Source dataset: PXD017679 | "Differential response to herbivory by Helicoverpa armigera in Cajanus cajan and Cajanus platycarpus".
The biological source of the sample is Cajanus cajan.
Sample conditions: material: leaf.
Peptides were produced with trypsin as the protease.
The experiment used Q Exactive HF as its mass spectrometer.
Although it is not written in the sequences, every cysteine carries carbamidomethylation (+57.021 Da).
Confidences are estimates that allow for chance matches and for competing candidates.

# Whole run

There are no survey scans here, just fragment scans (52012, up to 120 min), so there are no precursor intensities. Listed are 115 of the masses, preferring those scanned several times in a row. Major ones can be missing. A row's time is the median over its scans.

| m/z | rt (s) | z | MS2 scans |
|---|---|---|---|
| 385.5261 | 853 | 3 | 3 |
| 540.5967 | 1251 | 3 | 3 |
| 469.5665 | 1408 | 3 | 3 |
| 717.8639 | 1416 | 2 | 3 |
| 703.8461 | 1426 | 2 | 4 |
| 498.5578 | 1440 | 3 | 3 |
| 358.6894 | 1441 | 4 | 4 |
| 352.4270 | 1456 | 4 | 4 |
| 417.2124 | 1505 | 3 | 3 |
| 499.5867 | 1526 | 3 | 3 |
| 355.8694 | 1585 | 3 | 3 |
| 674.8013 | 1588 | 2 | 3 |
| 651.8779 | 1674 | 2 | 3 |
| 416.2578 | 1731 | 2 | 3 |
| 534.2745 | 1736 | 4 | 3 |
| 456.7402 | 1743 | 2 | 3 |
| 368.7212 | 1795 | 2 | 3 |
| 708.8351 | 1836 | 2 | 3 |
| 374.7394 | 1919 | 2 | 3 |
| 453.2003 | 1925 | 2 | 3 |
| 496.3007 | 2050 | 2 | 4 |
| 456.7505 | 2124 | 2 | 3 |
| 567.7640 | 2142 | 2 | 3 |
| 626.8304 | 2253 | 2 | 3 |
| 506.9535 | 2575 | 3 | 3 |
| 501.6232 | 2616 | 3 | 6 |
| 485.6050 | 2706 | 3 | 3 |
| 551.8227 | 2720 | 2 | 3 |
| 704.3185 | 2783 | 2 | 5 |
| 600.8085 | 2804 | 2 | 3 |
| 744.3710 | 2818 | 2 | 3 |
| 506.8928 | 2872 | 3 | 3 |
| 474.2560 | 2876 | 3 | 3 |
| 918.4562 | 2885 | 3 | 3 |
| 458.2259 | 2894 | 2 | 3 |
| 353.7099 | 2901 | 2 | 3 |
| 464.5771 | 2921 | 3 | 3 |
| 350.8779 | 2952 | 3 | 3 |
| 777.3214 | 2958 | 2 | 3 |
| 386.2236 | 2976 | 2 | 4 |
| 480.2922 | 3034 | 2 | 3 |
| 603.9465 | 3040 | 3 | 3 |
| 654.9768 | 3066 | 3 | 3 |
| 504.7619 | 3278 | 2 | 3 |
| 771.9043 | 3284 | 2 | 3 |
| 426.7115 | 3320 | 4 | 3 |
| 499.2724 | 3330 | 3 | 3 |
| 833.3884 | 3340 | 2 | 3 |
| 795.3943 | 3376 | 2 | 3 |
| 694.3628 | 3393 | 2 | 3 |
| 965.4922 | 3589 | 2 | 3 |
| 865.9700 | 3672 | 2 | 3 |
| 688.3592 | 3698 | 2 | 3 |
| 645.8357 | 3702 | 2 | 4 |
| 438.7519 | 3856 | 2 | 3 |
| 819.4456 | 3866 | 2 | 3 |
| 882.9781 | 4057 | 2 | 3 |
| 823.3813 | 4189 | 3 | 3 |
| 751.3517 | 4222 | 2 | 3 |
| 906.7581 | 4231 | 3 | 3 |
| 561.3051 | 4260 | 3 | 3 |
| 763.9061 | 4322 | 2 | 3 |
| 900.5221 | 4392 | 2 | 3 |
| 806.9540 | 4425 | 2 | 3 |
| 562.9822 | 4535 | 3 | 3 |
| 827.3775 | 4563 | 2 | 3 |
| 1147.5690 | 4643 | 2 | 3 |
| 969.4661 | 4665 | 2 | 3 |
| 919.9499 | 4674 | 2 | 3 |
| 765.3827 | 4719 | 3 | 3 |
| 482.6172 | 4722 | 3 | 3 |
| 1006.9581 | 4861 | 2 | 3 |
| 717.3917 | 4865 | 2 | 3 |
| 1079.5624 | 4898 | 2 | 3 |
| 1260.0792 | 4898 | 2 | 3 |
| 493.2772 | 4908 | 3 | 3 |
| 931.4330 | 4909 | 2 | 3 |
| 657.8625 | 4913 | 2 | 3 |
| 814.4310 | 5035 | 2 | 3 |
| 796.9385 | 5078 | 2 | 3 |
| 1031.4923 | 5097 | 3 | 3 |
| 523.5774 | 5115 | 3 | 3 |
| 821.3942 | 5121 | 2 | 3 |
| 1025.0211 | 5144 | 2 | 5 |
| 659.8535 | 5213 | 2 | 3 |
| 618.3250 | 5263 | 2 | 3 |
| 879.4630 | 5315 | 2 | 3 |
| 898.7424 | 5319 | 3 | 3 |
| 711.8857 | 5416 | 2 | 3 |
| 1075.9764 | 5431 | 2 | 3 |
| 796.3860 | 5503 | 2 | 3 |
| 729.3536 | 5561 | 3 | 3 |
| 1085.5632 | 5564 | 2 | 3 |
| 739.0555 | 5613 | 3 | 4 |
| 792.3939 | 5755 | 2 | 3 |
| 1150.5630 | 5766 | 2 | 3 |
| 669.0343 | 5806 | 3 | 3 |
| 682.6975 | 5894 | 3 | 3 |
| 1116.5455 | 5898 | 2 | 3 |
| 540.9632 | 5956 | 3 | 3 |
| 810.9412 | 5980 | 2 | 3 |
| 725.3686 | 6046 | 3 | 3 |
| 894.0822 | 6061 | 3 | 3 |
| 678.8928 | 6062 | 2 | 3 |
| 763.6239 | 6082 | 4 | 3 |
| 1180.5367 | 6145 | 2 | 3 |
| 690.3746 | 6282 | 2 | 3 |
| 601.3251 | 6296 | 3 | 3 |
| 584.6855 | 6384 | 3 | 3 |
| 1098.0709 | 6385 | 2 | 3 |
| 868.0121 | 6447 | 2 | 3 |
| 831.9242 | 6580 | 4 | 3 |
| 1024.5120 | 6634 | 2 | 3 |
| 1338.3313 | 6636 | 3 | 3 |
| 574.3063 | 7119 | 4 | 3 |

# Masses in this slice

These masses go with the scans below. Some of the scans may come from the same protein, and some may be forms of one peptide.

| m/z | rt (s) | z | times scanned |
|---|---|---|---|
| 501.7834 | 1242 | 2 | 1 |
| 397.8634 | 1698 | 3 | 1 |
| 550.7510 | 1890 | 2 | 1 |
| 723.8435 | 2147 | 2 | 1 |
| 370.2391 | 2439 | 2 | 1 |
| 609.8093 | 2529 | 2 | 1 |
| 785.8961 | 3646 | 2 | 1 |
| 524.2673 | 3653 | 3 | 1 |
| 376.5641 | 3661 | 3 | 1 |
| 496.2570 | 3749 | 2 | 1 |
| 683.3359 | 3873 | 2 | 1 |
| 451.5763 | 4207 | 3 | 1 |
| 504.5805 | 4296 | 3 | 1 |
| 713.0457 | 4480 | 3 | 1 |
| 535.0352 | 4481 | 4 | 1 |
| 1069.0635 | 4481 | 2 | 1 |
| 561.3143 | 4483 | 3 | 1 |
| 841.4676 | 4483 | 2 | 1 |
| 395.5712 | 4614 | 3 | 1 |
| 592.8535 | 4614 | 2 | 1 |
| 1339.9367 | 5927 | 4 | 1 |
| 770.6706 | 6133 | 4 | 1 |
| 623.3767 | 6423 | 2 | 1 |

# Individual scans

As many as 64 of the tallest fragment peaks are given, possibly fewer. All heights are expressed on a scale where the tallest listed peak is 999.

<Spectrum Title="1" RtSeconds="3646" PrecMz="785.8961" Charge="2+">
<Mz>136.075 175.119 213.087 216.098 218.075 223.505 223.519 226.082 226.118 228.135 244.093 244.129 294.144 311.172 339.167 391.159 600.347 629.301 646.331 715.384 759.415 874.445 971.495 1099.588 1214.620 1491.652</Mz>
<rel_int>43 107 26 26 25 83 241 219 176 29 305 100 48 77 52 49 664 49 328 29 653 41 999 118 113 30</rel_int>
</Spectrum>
Proposed sequence: ENLDKPDIPSTWR
How sure: high, 99%
Source protein: a variant or close relative of Aldose reductase (KK1_012813, A0A151THI7)
Identified fragments: 175.12 [y1] | 646.33 [y5] | 759.42 [y6] | 874.45 [y7] | 971.50 [y8] | 1099.59 [y9] | 1214.62 [y10] | 244.09 [b2] | 629.30 [y5-NH3] | 226.08 [b2-H2O] | 339.17 [b3-H2O] | 216.10 [a2] | 213.09 [int(PD)] | 228.14 [int(NL)] | 244.13 [int(DK)]

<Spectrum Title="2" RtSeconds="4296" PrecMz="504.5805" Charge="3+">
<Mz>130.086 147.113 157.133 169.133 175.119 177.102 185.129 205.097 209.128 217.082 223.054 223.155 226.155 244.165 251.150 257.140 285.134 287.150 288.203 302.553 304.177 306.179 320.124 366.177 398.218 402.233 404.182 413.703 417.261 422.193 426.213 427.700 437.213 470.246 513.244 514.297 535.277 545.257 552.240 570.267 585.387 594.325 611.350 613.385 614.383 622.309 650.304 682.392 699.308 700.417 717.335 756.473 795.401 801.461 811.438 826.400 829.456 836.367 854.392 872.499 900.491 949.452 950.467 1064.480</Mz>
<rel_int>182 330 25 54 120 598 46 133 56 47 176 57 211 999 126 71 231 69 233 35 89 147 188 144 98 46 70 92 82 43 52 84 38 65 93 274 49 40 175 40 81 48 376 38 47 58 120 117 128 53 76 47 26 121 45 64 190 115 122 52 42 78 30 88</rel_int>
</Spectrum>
Proposed sequence: GFDLHFHLADDPK
How sure: high, 99%
Source protein: Dolichyl-diphosphooligosaccharide--protein glycosyltransferase 48 kDa subunit (KK1_012335, A0A151TG75)
Identified fragments: 147.11 [y1] | 244.17 [y2] | 545.26 [y5] | 795.40 [y7] | 205.10 [b2] | 320.12 [b3] | 570.27 [b5] | 717.34 [b6] | 854.39 [b7] | 427.70 [b7++] | 130.09 [y1-NH3] | 226.16 [y2-H2O] | 177.10 [a2] | 826.40 [a7] | 366.18 [int(DLH)] | 398.22 [int(LHF)] | 422.19 [int(HFH)] | 437.21 [int(HLAD)] | 513.24 [int(FDLH)] | 535.28 [int(LHFH)]

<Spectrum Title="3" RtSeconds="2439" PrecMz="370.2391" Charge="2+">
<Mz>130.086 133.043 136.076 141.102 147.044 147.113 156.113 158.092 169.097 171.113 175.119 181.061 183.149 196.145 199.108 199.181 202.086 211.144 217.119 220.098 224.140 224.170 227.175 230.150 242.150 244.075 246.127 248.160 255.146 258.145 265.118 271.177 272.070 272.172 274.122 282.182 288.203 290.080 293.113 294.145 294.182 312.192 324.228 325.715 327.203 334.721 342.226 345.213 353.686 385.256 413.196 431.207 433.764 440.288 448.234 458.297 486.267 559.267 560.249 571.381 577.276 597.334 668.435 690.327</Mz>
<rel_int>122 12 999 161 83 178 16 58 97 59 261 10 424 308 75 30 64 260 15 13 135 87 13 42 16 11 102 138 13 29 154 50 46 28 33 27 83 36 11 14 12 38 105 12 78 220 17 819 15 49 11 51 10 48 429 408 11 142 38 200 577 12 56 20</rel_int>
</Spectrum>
Proposed sequence: APILPTK
How sure: high, 99%
Source protein: Cysteine proteinase 15A (KK1_031833, A0A151RVH2)
Identified fragments: 147.11 [y1] | 248.16 [y2] | 345.21 [y3] | 458.30 [y4] | 571.38 [y5] | 668.44 [y6] | 334.72 [y6++] | 169.10 [b2] | 282.18 [b3] | 130.09 [y1-NH3] | 230.15 [y2-H2O] | 327.20 [y3-H2O] | 440.29 [y4-H2O] | 325.72 [y6-H2O++] | 141.10 [a2] | 294.18 [int(LPT-H2O)] | 312.19 [int(LPT)] | 324.23 [int(PIL)]

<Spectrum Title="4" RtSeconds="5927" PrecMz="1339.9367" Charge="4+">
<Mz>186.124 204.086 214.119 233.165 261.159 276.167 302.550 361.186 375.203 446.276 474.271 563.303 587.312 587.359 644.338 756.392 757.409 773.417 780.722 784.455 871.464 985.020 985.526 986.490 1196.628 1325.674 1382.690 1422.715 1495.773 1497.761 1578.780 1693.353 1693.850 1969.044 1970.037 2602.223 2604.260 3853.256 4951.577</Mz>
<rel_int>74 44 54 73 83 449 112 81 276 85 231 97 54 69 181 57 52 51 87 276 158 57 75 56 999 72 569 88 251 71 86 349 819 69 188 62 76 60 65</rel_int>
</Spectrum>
Proposed sequence: unidentified

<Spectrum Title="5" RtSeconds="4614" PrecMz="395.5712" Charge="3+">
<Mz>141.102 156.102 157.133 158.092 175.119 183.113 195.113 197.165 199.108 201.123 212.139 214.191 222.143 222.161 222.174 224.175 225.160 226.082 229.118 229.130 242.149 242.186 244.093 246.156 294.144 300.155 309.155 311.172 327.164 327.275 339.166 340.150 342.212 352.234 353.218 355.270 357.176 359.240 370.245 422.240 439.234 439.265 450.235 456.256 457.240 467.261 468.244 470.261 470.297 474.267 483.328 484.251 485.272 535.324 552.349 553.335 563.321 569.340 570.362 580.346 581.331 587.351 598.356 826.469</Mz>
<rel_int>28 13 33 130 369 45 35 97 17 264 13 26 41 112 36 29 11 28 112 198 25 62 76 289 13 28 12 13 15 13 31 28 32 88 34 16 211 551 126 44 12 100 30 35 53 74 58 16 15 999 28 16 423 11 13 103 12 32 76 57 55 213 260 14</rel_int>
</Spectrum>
Proposed sequence: KLQDLLDIAR
How sure: high, 99%
Source protein: a variant or close relative of Aldose reductase (KK1_012813, A0A151THI7)
Identified fragments: 175.12 [y1] | 246.16 [y2] | 359.24 [y3] | 474.27 [y4] | 587.35 [y5] | 242.19 [b2] | 370.25 [b3] | 485.27 [b4] | 598.36 [b5] | 826.47 [b7] | 158.09 [y1-NH3] | 229.13 [y2-NH3] | 342.21 [y3-NH3] | 456.26 [y4-H2O] | 457.24 [y4-NH3] | 569.34 [y5-H2O] | 224.18 [b2-H2O] | 225.16 [b2-NH3] | 352.23 [b3-H2O] | 353.22 [b3-NH3] | 467.26 [b4-H2O] | 468.24 [b4-NH3] | 580.35 [b5-H2O] | 581.33 [b5-NH3] | 214.19 [a2] | 570.36 [a5] | 201.12 [int(DL-CO)] | 229.12 [int(DL)] | 242.15 [int(LQ)] | 244.09 [int(QD)] | 300.16 [int(DIA)] | 357.18 [int(LQD)] | 470.26 [int(LQDL)]

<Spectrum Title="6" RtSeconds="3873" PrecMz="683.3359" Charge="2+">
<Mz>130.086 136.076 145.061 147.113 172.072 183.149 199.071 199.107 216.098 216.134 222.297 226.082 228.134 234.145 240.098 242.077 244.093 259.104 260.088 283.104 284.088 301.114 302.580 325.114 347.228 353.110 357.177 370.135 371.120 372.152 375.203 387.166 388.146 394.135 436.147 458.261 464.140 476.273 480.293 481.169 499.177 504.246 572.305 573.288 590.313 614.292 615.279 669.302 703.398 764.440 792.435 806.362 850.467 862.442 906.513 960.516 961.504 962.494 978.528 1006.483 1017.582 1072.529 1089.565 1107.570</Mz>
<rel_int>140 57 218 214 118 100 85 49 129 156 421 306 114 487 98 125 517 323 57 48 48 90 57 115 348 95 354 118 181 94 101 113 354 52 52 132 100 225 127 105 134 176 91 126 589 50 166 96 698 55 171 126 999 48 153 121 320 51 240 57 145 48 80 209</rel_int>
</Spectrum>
Proposed sequence: SGNEQFLNELSK
How sure: high, 99%
Source protein: Dolichyl-diphosphooligosaccharide--protein glycosyltransferase 48 kDa subunit (KK1_012335, A0A151TG75)
Identified fragments: 147.11 [y1] | 234.15 [y2] | 347.23 [y3] | 476.27 [y4] | 590.31 [y5] | 703.40 [y6] | 850.47 [y7] | 978.53 [y8] | 1107.57 [y9] | 145.06 [b2] | 259.10 [b3] | 388.15 [b4] | 130.09 [y1-NH3] | 216.13 [y2-H2O] | 458.26 [y4-H2O] | 572.31 [y5-H2O] | 573.29 [y5-NH3] | 960.52 [y8-H2O] | 961.50 [y8-NH3] | 1089.57 [y9-H2O] | 242.08 [b3-NH3] | 370.14 [b4-H2O] | 371.12 [b4-NH3] | 499.18 [b5-NH3] | 172.07 [int(GN)] | 216.10 [int(NE-CO)] | 226.08 [int(NE-H2O)] | 228.13 [int(LN)] | 244.09 [int(NE)] | 283.10 [int(GNE-H2O)] | 301.11 [int(GNE)] | 357.18 [int(LNE)] | 372.15 [int(NEQ)] | 375.20 [int(FLN)] | 504.25 [int(FLNE)]

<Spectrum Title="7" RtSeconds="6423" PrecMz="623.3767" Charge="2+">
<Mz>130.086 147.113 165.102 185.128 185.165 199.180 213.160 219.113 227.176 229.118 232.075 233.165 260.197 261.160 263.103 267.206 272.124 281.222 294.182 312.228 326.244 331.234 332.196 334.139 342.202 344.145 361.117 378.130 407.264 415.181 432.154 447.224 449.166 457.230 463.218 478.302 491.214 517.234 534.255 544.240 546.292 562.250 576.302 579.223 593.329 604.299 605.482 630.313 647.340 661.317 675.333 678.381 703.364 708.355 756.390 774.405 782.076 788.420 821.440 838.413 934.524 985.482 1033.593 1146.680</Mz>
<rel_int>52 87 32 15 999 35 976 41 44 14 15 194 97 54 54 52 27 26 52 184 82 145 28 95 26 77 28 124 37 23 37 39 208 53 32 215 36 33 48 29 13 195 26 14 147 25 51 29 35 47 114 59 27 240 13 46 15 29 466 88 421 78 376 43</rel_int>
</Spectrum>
Proposed sequence: VLVLLDDFALK
How sure: high, 99%
Source protein: Dolichyl-diphosphooligosaccharide--protein glycosyltransferase 48 kDa subunit (KK1_012335, A0A151TG75)
Identified fragments: 147.11 [y1] | 260.20 [y2] | 331.23 [y3] | 478.30 [y4] | 593.33 [y5] | 708.36 [y6] | 821.44 [y7] | 934.52 [y8] | 1033.59 [y9] | 1146.68 [y10] | 213.16 [b2] | 312.23 [b3] | 130.09 [y1-NH3] | 576.30 [y5-NH3] | 185.17 [a2] | 185.13 [int(AL)] | 199.18 [int(LL-CO)] | 219.11 [int(FA)] | 227.18 [int(LL)] | 229.12 [int(LD)] | 263.10 [int(DF)] | 326.24 [int(LVL)] | 332.20 [int(FAL)] | 334.14 [int(DFA)] | 342.20 [int(LLD)] | 344.15 [int(LDD)] | 378.13 [int(DDF)] | 447.22 [int(DFAL)] | 449.17 [int(DDFA)] | 457.23 [int(LLDD)] | 491.21 [int(LDDF)]
Looks chimeric with: FLFCAEALFK/2 at m/z 623.32, with 261.16 [b2] | 294.18 [y2] | 407.26 [y3] | 678.38 [y6] | 838.41 [y7] | 985.48 [y8]

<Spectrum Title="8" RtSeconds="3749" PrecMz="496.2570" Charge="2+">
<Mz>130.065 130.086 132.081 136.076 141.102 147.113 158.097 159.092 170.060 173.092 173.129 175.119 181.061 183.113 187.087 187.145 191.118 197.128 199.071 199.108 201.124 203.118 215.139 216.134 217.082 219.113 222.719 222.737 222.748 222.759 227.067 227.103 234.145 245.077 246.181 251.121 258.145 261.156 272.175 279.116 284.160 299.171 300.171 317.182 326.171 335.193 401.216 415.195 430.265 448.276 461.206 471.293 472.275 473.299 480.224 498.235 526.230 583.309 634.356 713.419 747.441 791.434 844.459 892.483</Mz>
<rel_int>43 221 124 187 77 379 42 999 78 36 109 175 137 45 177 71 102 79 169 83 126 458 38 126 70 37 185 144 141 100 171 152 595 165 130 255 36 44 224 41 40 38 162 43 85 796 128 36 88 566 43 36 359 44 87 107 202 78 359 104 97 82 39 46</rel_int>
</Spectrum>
Proposed sequence: EDLWITSK
How sure: high, 99%
Source protein: Aldose reductase (KK1_012813, A0A151THI7)
Identified fragments: 147.11 [y1] | 234.15 [y2] | 335.19 [y3] | 448.28 [y4] | 634.36 [y5] | 747.44 [y6] | 245.08 [b2] | 130.09 [y1-NH3] | 216.13 [y2-H2O] | 317.18 [y3-H2O] | 430.27 [y4-H2O] | 844.46 [y7-H2O] | 227.07 [b2-H2O] | 526.23 [b4-H2O] | 217.08 [a2] | 187.15 [int(IT-CO)] | 197.13 [int(IT-H2O)] | 215.14 [int(IT)] | 272.18 [int(LW-CO)] | 300.17 [int(LW)] | 401.22 [int(WIT)] | 415.20 [int(DLW)] | 159.09 [imm W]

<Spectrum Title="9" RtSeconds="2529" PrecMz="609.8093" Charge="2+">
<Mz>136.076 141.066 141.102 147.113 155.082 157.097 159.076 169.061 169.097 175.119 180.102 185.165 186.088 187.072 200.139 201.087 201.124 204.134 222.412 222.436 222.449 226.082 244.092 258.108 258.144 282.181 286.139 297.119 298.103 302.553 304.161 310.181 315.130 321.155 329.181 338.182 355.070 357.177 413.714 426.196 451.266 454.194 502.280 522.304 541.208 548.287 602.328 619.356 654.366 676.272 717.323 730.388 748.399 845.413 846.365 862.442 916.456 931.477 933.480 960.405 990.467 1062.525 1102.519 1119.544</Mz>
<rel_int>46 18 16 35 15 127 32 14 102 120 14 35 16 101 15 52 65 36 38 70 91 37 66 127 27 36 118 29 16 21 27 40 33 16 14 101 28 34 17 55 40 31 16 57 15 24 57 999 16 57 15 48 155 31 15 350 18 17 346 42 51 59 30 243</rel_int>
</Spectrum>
Proposed sequence: VGEANEPAIYR
How sure: high, 99%
Source protein: Dolichyl-diphosphooligosaccharide--protein glycosyltransferase 48 kDa subunit (KK1_012335, A0A151TG75)
Identified fragments: 175.12 [y1] | 338.18 [y2] | 451.27 [y3] | 522.30 [y4] | 619.36 [y5] | 310.18 [y5++] | 748.40 [y6] | 862.44 [y7] | 933.48 [y8] | 1062.53 [y9] | 1119.54 [y10] | 157.10 [b2] | 286.14 [b3] | 357.18 [b4] | 321.16 [y2-NH3] | 602.33 [y5-NH3] | 730.39 [y6-H2O] | 845.41 [y7-NH3] | 916.46 [y8-NH3] | 1102.52 [y10-NH3] | 454.19 [b5-NH3] | 258.14 [a3] | 329.18 [a4] | 141.10 [int(PA-CO)] | 159.08 [int(GE-CO)] | 169.06 [int(GE-H2O)] | 169.10 [int(PA)] | 186.09 [int(AN)] | 187.07 [int(GE)] | 201.09 [int(EA)] | 226.08 [int(NE-H2O)] | 244.09 [int(NE)] | 258.11 [int(GEA)] | 282.18 [int(PAI)] | 297.12 [int(EAN-H2O)] | 315.13 [int(EAN)] | 136.08 [imm Y]

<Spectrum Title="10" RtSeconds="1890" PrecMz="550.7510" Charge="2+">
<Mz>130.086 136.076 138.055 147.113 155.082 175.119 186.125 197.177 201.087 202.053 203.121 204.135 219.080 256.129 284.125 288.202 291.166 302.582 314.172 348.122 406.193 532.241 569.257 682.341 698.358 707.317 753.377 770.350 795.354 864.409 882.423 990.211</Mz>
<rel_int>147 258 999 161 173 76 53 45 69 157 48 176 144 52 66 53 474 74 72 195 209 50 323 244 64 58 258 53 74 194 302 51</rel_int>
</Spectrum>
Proposed sequence: AM[Oxidation]EALYDSGK
How sure: high, 99%
Source protein: Aldose reductase (KK1_012813, A0A151THI7)
Identified fragments: 147.11 [y1] | 204.14 [y2] | 291.17 [y3] | 406.19 [y4] | 569.26 [y5] | 682.34 [y6] | 753.38 [y7] | 882.42 [y8] | 219.08 [b2] | 348.12 [b3] | 532.24 [b5] | 130.09 [y1-NH3] | 186.13 [y2-H2O] | 864.41 [y8-H2O] | 155.08 [b2-CH4SO] | 284.13 [b3-CH4SO] | 201.09 [int(EA)] | 314.17 [int(EAL)] | 136.08 [imm Y]

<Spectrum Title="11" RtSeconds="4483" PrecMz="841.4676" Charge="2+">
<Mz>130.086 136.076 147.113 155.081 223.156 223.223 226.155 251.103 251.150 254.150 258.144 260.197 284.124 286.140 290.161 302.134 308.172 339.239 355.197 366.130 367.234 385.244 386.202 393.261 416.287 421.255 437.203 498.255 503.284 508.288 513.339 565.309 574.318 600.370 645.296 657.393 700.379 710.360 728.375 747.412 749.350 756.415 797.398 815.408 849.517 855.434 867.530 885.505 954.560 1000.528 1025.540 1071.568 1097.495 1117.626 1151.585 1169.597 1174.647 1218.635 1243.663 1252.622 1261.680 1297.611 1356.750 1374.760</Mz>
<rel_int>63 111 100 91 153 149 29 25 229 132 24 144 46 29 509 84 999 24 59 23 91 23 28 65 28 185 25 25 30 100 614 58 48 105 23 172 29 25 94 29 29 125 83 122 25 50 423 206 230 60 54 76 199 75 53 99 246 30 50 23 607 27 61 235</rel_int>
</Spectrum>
Proposed sequence: GIHLSGYSPLGSPGVLK
How sure: high, 99%
Source protein: a variant or close relative of Aldose reductase (KK1_012813, A0A151THI7)
Identified fragments: 147.11 [y1] | 260.20 [y2] | 416.29 [y4] | 513.34 [y5] | 600.37 [y6] | 657.39 [y7] | 867.53 [y9] | 954.56 [y10] | 1117.63 [y11] | 1174.65 [y12] | 1261.68 [y13] | 1374.76 [y14] | 756.42 [y15++] | 308.17 [b3] | 421.26 [b4] | 508.29 [b5] | 565.31 [b6] | 728.38 [b7] | 815.41 [b8] | 1025.54 [b10] | 1169.60 [b12] | 130.09 [y1-NH3] | 849.52 [y9-H2O] | 1243.66 [y13-H2O] | 1356.75 [y14-H2O] | 747.41 [y15-H2O++] | 290.16 [b3-H2O] | 710.36 [b7-H2O] | 797.40 [b8-H2O] | 1151.59 [b12-H2O] | 393.26 [a4] | 700.38 [a7] | 155.08 [int(PG)] | 223.16 [int(IH-CO)] | 251.10 [int(YS)] | 251.15 [int(IH)] | 254.15 [int(PGV)] | 258.14 [int(LSG)] | 355.20 [int(SPLG)] | 367.23 [int(PGVL)] | 136.08 [imm Y]
Looks chimeric with: VSDYFADPTLAVEQK/2 at m/z 841.92, with 302.13 [b3] | 503.28 [y4] | 574.32 [y5] | 885.51 [y8] | 1000.53 [y9] | 1071.57 [y10] | 1218.64 [y11]

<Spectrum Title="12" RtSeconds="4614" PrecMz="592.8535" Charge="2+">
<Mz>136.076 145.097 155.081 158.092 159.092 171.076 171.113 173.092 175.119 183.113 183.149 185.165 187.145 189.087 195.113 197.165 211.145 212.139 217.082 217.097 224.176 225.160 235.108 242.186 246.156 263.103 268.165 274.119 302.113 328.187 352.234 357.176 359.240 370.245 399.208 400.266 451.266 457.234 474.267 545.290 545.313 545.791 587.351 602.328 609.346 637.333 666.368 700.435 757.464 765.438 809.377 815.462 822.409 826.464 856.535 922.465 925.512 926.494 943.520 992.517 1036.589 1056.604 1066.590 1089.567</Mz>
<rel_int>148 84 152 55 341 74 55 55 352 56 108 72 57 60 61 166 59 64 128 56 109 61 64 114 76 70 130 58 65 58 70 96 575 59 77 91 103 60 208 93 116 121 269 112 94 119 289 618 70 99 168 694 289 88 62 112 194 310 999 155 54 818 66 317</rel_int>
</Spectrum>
Same neutral mass as scan 5, at another charge and at about the same time. The peaks in common include that scan's b2, b3, b7, y1, y2, y3, y4 and y5.
Proposed sequence: KLQDLLDIAR
How sure: high, 99%
Source protein: a variant or close relative of Aldose reductase (KK1_012813, A0A151THI7)
Identified fragments: 175.12 [y1] | 246.16 [y2] | 359.24 [y3] | 474.27 [y4] | 587.35 [y5] | 700.44 [y6] | 815.46 [y7] | 943.52 [y8] | 1056.60 [y9] | 242.19 [b2] | 370.25 [b3] | 826.46 [b7] | 158.09 [y1-NH3] | 925.51 [y8-H2O] | 926.49 [y8-NH3] | 224.18 [b2-H2O] | 225.16 [b2-NH3] | 352.23 [b3-H2O] | 357.18 [int(LQD)]
Looks chimeric with: FDLGDADYLR/2 at m/z 592.78, with 263.10 [b2] | 451.27 [y3] | 637.33 [y5] | 809.38 [y7] | 922.47 [y8]

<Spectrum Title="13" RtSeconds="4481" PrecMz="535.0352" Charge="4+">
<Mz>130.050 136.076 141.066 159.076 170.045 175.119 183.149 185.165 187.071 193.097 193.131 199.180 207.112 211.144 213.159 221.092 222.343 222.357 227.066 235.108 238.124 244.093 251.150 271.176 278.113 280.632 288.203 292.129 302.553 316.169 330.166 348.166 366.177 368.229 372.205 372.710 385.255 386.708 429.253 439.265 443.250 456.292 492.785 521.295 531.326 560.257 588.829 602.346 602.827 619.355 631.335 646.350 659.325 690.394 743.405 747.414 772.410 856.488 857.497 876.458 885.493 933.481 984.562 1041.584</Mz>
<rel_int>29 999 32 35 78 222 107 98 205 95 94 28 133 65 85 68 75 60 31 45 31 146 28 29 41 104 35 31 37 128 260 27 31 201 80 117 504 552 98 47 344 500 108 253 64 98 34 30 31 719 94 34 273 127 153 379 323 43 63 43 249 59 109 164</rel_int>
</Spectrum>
Proposed sequence: HLDHGVLLVGYGEGAYAPIR
How sure: high, 99%
Source protein: Cysteine proteinase 15A (KK1_031833, A0A151RVH2)
Identified fragments: 175.12 [y1] | 288.20 [y2] | 385.26 [y3] | 193.13 [y3++] | 456.29 [y4] | 619.36 [y5] | 690.39 [y6] | 747.41 [y7] | 876.46 [y8] | 933.48 [y9] | 251.15 [b2] | 366.18 [b3] | 560.26 [b5] | 280.63 [b5++] | 659.33 [b6] | 330.17 [b6++] | 772.41 [b7] | 386.71 [b7++] | 885.49 [b8] | 443.25 [b8++] | 984.56 [b9] | 492.79 [b9++] | 1041.58 [b10] | 521.30 [b10++] | 602.83 [b11++] | 631.34 [b12++] | 271.18 [y2-NH3] | 368.23 [y3-NH3] | 439.27 [y4-NH3] | 348.17 [b3-H2O] | 857.50 [a8] | 159.08 [int(GE-CO)] | 183.15 [int(PI-CO)] | 185.17 [int(VL-CO)] | 187.07 [int(GE)] | 193.10 [int(GY-CO)] | 207.11 [int(AY-CO)] | 211.14 [int(PI)] | 213.16 [int(VL)] | 221.09 [int(GY)] | 235.11 [int(AY)] | 244.09 [int(GEG)] | 278.11 [int(GYG)] | 292.13 [int(GAY)] | 136.08 [imm Y]

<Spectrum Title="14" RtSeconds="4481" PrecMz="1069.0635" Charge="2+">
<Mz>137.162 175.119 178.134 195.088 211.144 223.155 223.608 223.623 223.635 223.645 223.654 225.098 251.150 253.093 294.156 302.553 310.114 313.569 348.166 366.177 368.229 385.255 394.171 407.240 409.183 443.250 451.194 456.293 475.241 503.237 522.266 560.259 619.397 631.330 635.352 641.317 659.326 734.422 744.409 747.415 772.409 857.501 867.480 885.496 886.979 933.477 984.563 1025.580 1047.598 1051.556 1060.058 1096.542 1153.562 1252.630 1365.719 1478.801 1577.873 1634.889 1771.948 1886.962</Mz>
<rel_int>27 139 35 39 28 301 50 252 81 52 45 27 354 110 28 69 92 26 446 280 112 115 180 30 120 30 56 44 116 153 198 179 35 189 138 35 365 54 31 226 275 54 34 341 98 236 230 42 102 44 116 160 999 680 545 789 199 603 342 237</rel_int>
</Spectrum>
Same neutral mass as scan 13, at another charge and at about the same time. Recurring here: scan 13's b7, b8, b9, y1, y3, y4, y7 and y9.
Proposed sequence: HLDHGVLLVGYGEGAYAPIR
How sure: high, 99%
Source protein: Cysteine proteinase 15A (KK1_031833, A0A151RVH2)
Identified fragments: 175.12 [y1] | 385.26 [y3] | 456.29 [y4] | 747.42 [y7] | 933.48 [y9] | 1096.54 [y10] | 1153.56 [y11] | 1252.63 [y12] | 1365.72 [y13] | 1478.80 [y14] | 1577.87 [y15] | 1634.89 [y16] | 1771.95 [y17] | 1886.96 [y18] | 251.15 [b2] | 366.18 [b3] | 503.24 [b4] | 560.26 [b5] | 659.33 [b6] | 772.41 [b7] | 885.50 [b8] | 984.56 [b9] | 368.23 [y3-NH3] | 348.17 [b3-H2O] | 641.32 [b6-H2O] | 867.48 [b8-H2O] | 223.16 [a2] | 475.24 [a4] | 631.33 [a6] | 857.50 [a8] | 1060.06 [parent-H2O++] | 195.09 [int(HG)] | 211.14 [int(PI)] | 225.10 [int(DH-CO)] | 253.09 [int(DH)] | 294.16 [int(HGV)] | 310.11 [int(DHG)] | 407.24 [int(HGVL)] | 409.18 [int(DHGV)]

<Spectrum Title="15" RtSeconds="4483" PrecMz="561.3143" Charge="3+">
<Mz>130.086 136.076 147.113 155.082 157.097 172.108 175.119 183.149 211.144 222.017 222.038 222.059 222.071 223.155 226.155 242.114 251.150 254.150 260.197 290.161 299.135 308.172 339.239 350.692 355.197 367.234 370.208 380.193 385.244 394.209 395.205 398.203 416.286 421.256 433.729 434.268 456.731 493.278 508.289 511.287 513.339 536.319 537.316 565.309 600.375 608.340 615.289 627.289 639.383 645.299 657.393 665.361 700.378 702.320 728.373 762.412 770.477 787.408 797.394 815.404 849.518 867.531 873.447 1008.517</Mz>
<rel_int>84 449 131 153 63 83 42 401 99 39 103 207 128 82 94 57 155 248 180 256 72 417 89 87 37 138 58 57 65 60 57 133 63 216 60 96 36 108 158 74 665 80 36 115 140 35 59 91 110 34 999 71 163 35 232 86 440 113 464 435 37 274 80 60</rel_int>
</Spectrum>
The same neutral mass as scan 11, in a different charge state and at about the same time. Recurring here: scan 11's b8, y1, y2, y4, y5, y6, y7 and y9.
Proposed sequence: GIHLSGYSPLGSPGVLK
How sure: high, 99%
Source protein: a variant or close relative of Aldose reductase (KK1_012813, A0A151THI7)
Identified fragments: 147.11 [y1] | 260.20 [y2] | 416.29 [y4] | 513.34 [y5] | 600.38 [y6] | 657.39 [y7] | 770.48 [y8] | 867.53 [y9] | 434.27 [y9++] | 308.17 [b3] | 421.26 [b4] | 508.29 [b5] | 565.31 [b6] | 728.37 [b7] | 815.40 [b8] | 456.73 [b9++] | 130.09 [y1-NH3] | 639.38 [y7-H2O] | 849.52 [y9-H2O] | 290.16 [b3-H2O] | 797.39 [b8-H2O] | 537.32 [a6] | 700.38 [a7] | 787.41 [a8] | 155.08 [int(PG)] | 157.10 [int(GV)] | 183.15 [int(PL-CO)] | 211.14 [int(PL)] | 223.16 [int(IH-CO)] | 242.11 [int(GSP)] | 251.15 [int(IH)] | 254.15 [int(PGV)] | 299.14 [int(GSPG)] | 355.20 [int(SPLG)] | 367.23 [int(PGVL)] | 395.21 [int(HLSG)] | 136.08 [imm Y]

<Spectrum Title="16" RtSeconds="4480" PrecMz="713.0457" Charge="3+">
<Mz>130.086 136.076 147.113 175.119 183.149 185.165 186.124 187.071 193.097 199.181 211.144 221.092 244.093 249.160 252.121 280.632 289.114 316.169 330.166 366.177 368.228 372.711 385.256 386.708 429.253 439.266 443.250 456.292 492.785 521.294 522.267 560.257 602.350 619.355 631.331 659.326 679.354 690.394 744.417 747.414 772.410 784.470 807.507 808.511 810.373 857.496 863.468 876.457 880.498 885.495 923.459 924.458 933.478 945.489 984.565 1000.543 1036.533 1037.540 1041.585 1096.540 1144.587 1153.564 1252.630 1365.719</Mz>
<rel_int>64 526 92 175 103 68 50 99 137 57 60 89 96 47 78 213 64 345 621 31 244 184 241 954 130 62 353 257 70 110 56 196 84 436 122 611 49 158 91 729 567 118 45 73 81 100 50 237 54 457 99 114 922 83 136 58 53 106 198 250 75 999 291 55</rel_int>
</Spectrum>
Same neutral mass as scan 14, at another charge and at about the same time. Recurring here: scan 14's y3, y4, y7, y9, y10, y11, y12 and y13.
Proposed sequence: HLDHGVLLVGYGEGAYAPIR
How sure: high, 99%
Source protein: Cysteine proteinase 15A (KK1_031833, A0A151RVH2)
Identified fragments: 175.12 [y1] | 385.26 [y3] | 456.29 [y4] | 619.36 [y5] | 690.39 [y6] | 747.41 [y7] | 876.46 [y8] | 933.48 [y9] | 1096.54 [y10] | 1153.56 [y11] | 1252.63 [y12] | 1365.72 [y13] | 366.18 [b3] | 252.12 [b4++] | 560.26 [b5] | 280.63 [b5++] | 659.33 [b6] | 330.17 [b6++] | 772.41 [b7] | 386.71 [b7++] | 885.50 [b8] | 443.25 [b8++] | 984.57 [b9] | 492.79 [b9++] | 1041.59 [b10] | 521.29 [b10++] | 631.33 [b12++] | 368.23 [y3-NH3] | 439.27 [y4-NH3] | 744.42 [a7] | 857.50 [a8] | 183.15 [int(PI-CO)] | 187.07 [int(GE)] | 193.10 [int(GY-CO)] | 211.14 [int(PI)] | 221.09 [int(GY)] | 244.09 [int(GEG)] | 136.08 [imm Y]

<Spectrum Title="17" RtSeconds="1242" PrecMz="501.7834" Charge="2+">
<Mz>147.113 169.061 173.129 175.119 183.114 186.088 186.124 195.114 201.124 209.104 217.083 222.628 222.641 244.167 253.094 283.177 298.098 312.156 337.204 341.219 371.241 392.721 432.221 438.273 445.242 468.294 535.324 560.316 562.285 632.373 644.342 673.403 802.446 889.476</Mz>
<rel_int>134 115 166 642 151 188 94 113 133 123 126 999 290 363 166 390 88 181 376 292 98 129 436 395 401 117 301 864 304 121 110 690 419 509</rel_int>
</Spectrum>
Proposed sequence: LSEIKQER
How sure: high, 99%
Source protein: Aldose reductase (KK1_012813, A0A151THI7)
Identified fragments: 175.12 [y1] | 432.22 [y3] | 560.32 [y4] | 673.40 [y5] | 337.20 [y5++] | 802.45 [y6] | 889.48 [y7] | 445.24 [y7++] | 201.12 [b2] | 392.72 [y6-H2O++] | 183.11 [b2-H2O] | 312.16 [b3-H2O] | 173.13 [a2] | 217.08 [int(SE)]

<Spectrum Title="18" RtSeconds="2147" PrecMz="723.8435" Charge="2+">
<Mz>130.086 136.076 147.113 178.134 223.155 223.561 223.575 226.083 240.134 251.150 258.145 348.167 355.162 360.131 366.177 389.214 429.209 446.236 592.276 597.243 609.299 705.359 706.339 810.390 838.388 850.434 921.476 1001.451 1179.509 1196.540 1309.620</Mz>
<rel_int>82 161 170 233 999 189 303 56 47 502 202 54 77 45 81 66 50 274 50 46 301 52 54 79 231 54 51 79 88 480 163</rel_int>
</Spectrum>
Proposed sequence: HIDCAQLYGNQK
How sure: high, 99%
Source protein: Aldose reductase (KK1_012813, A0A151THI7)
Identified fragments: 147.11 [y1] | 389.21 [y3] | 446.24 [y4] | 609.30 [y5] | 850.43 [y7] | 921.48 [y8] | 1196.54 [y10] | 1309.62 [y11] | 251.15 [b2] | 366.18 [b3] | 597.24 [b5] | 838.39 [b7] | 1001.45 [b8] | 130.09 [y1-NH3] | 258.15 [y2-NH3] | 429.21 [y4-NH3] | 592.28 [y5-NH3] | 705.36 [y6-NH3] | 1179.51 [y10-NH3] | 348.17 [b3-H2O] | 223.16 [a2] | 810.39 [a7] | 360.13 [int(CAQ)] | 136.08 [imm Y]

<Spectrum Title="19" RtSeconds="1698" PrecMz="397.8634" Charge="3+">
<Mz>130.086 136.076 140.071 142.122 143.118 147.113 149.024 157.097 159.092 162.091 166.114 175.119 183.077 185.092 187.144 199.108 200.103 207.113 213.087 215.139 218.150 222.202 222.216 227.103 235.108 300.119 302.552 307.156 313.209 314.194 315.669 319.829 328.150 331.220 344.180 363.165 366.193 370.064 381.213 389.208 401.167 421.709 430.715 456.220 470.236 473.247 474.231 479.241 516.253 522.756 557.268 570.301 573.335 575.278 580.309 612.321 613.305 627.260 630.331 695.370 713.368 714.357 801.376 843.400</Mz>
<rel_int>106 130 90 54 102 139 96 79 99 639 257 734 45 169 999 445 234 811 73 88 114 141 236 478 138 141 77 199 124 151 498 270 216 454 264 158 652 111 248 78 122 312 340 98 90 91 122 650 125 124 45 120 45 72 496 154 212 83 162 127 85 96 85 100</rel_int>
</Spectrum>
Proposed sequence: FSPETPSDRR
How sure: high, 99%
Source protein: Dolichyl-diphosphooligosaccharide--protein glycosyltransferase 48 kDa subunit (KK1_012335, A0A151TG75)
Identified fragments: 175.12 [y1] | 331.22 [y2] | 166.11 [y2++] | 630.33 [y5] | 315.67 [y5++] | 366.19 [y6++] | 430.72 [y7++] | 479.24 [y8++] | 319.83 [y8+++] | 522.76 [y9++] | 235.11 [b2] | 313.21 [y2-H2O] | 314.19 [y2-NH3] | 516.25 [y4-NH3] | 612.32 [y5-H2O] | 613.31 [y5-NH3] | 307.16 [y5-NH3++] | 713.37 [y6-H2O] | 714.36 [y6-NH3] | 843.40 [y7-NH3] | 421.71 [y7-H2O++] | 470.24 [y8-H2O++] | 207.11 [a2] | 157.10 [int(SP-CO)] | 185.09 [int(SP)] | 199.11 [int(TP)] | 227.10 [int(PE)] | 300.12 [int(PSD)] | 328.15 [int(PET)] | 401.17 [int(TPSD)] | 456.22 [int(PSDR)] | 627.26 [int(PETPSD)]

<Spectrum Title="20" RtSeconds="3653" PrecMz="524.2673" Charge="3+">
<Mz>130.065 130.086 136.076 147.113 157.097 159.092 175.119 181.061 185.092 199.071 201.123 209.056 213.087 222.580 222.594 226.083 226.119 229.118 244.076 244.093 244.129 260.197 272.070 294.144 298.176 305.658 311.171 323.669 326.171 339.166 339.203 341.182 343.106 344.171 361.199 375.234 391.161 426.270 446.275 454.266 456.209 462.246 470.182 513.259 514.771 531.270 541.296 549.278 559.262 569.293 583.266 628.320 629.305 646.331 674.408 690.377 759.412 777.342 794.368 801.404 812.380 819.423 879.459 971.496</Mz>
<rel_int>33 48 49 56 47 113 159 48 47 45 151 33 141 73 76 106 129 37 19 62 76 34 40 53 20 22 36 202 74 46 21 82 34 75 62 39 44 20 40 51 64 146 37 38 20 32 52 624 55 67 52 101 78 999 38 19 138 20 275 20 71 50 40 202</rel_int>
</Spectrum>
The same neutral mass as scan 1, at another charge and at about the same time. The peaks in common include scan 1's b2, y1, y5, y6 and y8.
Proposed sequence: ENLDKPDIPSTWR
How sure: high, 99%
Source protein: a variant or close relative of Aldose reductase (KK1_012813, A0A151THI7)
Identified fragments: 175.12 [y1] | 361.20 [y2] | 462.25 [y3] | 549.28 [y4] | 646.33 [y5] | 323.67 [y5++] | 759.41 [y6] | 971.50 [y8] | 244.09 [b2] | 812.38 [b7] | 344.17 [y2-NH3] | 531.27 [y4-H2O] | 628.32 [y5-H2O] | 629.31 [y5-NH3] | 541.30 [y9-H2O++] | 226.08 [b2-H2O] | 339.17 [b3-H2O] | 794.37 [b7-H2O] | 157.10 [int(PS-CO)] | 185.09 [int(PS)] | 201.12 [int(LD-CO)] | 213.09 [int(PD)] | 229.12 [int(LD)] | 244.13 [int(DK)] | 298.18 [int(IPS)] | 326.17 [int(PDI)] | 341.18 [int(DKP)] | 454.27 [int(LDKP)] | 456.21 [int(DKPD)] | 159.09 [imm W]

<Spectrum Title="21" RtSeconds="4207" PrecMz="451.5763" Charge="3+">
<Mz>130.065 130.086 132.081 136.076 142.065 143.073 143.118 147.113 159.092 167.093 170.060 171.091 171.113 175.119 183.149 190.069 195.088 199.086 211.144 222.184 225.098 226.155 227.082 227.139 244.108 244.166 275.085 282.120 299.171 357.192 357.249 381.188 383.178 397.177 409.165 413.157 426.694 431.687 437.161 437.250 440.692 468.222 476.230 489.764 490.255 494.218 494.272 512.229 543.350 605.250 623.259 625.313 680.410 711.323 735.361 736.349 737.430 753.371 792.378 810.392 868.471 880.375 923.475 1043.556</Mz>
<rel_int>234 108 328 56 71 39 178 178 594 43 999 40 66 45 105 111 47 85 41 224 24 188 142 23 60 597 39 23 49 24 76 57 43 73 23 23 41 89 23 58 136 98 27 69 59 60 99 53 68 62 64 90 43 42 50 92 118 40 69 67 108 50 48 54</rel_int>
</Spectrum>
Proposed sequence: WGLQMGHSVLPK
How sure: high, 99%
Source protein: Aldose reductase (KK1_012813, A0A151THI7)
Identified fragments: 147.11 [y1] | 244.17 [y2] | 357.25 [y3] | 543.35 [y5] | 680.41 [y6] | 737.43 [y7] | 868.47 [y8] | 244.11 [b2] | 357.19 [b3] | 130.09 [y1-NH3] | 226.16 [y2-H2O] | 227.14 [y2-NH3] | 489.76 [y9-H2O++] | 490.26 [y9-NH3++] | 468.22 [b4-NH3] | 397.18 [b7-NH3++] | 880.38 [b8-NH3] | 440.69 [b8-NH3++] | 282.12 [int(GHS)] | 299.17 [int(GLQ)] | 381.19 [int(GHSV)] | 413.16 [int(MGHS)] | 437.25 [int(HSVL)] | 159.09 [imm W]

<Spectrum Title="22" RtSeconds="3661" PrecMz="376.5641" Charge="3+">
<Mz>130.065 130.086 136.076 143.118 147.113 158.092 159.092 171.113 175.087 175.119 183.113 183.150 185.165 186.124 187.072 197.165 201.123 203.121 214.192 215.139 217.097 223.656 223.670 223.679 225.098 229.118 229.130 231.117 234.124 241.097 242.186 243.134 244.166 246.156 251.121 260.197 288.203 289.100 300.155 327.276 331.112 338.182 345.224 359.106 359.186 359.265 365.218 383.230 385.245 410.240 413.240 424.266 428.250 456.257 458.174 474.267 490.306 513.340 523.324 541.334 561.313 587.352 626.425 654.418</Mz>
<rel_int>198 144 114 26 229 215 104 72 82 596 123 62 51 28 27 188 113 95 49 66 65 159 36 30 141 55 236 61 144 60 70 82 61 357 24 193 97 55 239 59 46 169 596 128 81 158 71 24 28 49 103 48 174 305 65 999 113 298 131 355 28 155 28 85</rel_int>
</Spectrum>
Proposed sequence: KLGELLEVAR
How sure: medium, 80%
Alternatives: KLADLLEVAR - very low, 15%
More than one peptide fits the precursor and some of the fragments.
Source protein: Aldose reductase (KK1_012813, A0A151THI7), if the peptide is right
Identified fragments, assuming the first: 175.12 [y1] | 246.16 [y2] | 345.22 [y3] | 474.27 [y4] | 587.35 [y5] | 242.19 [b2] | 428.25 [b4] | 541.33 [b5] | 654.42 [b6] | 158.09 [y1-NH3] | 229.13 [y2-NH3] | 456.26 [y4-H2O] | 410.24 [b4-H2O] | 523.32 [b5-H2O] | 383.23 [b7-H2O++] | 214.19 [a2] | 513.34 [a5] | 626.43 [a6] | 143.12 [int(LG-CO)] | 171.11 [int(LG)] | 187.07 [int(GE)] | 201.12 [int(EV-CO)] | 215.14 [int(EL-CO)] | 229.12 [int(EV)] | 243.13 [int(EL)] | 300.16 [int(LGE)] | 413.24 [int(LGEL)]

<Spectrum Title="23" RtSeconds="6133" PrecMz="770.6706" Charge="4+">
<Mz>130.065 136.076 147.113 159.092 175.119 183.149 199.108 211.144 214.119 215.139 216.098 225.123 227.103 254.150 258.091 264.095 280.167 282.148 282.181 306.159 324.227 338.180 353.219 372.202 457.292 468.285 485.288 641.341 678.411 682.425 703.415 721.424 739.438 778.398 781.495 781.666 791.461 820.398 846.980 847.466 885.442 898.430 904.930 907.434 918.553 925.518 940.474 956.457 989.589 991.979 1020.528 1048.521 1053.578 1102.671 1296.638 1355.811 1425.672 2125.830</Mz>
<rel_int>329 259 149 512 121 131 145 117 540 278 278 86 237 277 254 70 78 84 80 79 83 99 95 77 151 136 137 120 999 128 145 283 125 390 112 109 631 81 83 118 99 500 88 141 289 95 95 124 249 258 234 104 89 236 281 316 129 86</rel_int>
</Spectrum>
Proposed sequence: IPSLGLGTWQETSQPEPGVIAHVITHAIK
How sure: fairly high, 90%
Source protein: Aldose reductase (KK1_012813, A0A151THI7)
Identified fragments: 147.11 [y1] | 682.43 [y6] | 781.50 [y7] | 918.55 [y8] | 989.59 [y9] | 1102.67 [y10] | 1355.81 [y13] | 678.41 [y13++] | 791.46 [y15++] | 211.14 [b2] | 468.29 [b5] | 739.44 [b8] | 925.52 [b9] | 1053.58 [b10] | 846.98 [y16-NH3++] | 280.17 [b3-H2O] | 721.42 [b8-H2O] | 183.15 [a2] | 199.11 [int(PE-CO)] | 215.14 [int(IT)] | 216.10 [int(SQ)] | 227.10 [int(PE)] | 254.15 [int(PGV)] | 159.09 [imm W]

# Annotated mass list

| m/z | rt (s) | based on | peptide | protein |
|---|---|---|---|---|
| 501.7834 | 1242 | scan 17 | LSEIKQER | Aldose reductase (A0A151THI7) |
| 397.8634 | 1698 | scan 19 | FSPETPSDRR | Dolichyl-diphosphooligosaccharide--protein glycosyltransferase 48 kDa subunit (A0A151TG75) |
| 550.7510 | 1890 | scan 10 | AM[Oxidation]EALYDSGK | Aldose reductase (A0A151THI7) |
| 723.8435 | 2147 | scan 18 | HIDCAQLYGNQK | Aldose reductase (A0A151THI7) |
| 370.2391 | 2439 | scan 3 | APILPTK | Cysteine proteinase 15A (A0A151RVH2) |
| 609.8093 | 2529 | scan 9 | VGEANEPAIYR | Dolichyl-diphosphooligosaccharide--protein glycosyltransferase 48 kDa subunit (A0A151TG75) |
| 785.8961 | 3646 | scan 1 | ENLDKPDIPSTWR | a variant or close relative of Aldose reductase (A0A151THI7) |
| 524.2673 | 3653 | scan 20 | ENLDKPDIPSTWR | a variant or close relative of Aldose reductase (A0A151THI7) |
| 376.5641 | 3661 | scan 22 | KLGELLEVAR (uncertain) | Aldose reductase (A0A151THI7), if the peptide is right |
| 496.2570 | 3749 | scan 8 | EDLWITSK | Aldose reductase (A0A151THI7) |
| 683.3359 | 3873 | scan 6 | SGNEQFLNELSK | Dolichyl-diphosphooligosaccharide--protein glycosyltransferase 48 kDa subunit (A0A151TG75) |
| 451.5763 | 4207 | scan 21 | WGLQMGHSVLPK | Aldose reductase (A0A151THI7) |
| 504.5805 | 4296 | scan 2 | GFDLHFHLADDPK | Dolichyl-diphosphooligosaccharide--protein glycosyltransferase 48 kDa subunit (A0A151TG75) |
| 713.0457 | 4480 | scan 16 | HLDHGVLLVGYGEGAYAPIR | Cysteine proteinase 15A (A0A151RVH2) |
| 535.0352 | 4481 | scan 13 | HLDHGVLLVGYGEGAYAPIR | Cysteine proteinase 15A (A0A151RVH2) |
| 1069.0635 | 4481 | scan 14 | HLDHGVLLVGYGEGAYAPIR | Cysteine proteinase 15A (A0A151RVH2) |
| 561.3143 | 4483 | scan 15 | GIHLSGYSPLGSPGVLK | a variant or close relative of Aldose reductase (A0A151THI7) |
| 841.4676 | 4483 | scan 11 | GIHLSGYSPLGSPGVLK | a variant or close relative of Aldose reductase (A0A151THI7) |
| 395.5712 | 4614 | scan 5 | KLQDLLDIAR | a variant or close relative of Aldose reductase (A0A151THI7) |
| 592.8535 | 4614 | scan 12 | KLQDLLDIAR | a variant or close relative of Aldose reductase (A0A151THI7) |
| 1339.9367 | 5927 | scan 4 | unlabelled | - |
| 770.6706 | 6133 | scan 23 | IPSLGLGTWQETSQPEPGVIAHVITHAIK | Aldose reductase (A0A151THI7) |
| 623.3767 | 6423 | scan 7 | VLVLLDDFALK | Dolichyl-diphosphooligosaccharide--protein glycosyltransferase 48 kDa subunit (A0A151TG75) |

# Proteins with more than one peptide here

- Scans 1, 5, 8, 10, 11, 12, 15, 17, 18, 20, 21 and 23: 9 peptides of Aldose reductase (KK1_012813, A0A151THI7) or of its close relatives. Scan 22 may belong here too.
- Scans 2, 6, 7, 9 and 19: 5 peptides of Dolichyl-diphosphooligosaccharide--protein glycosyltransferase 48 kDa subunit (KK1_012335, A0A151TG75). These scans cover residues 19-39, 53-65, 281-292 and 311-321 of its 446 residues.
- Scans 3, 13, 14 and 16: 2 peptides of Cysteine proteinase 15A (KK1_031833, A0A151RVH2). These scans cover residues 124-130 and 295-314 of its 360 residues.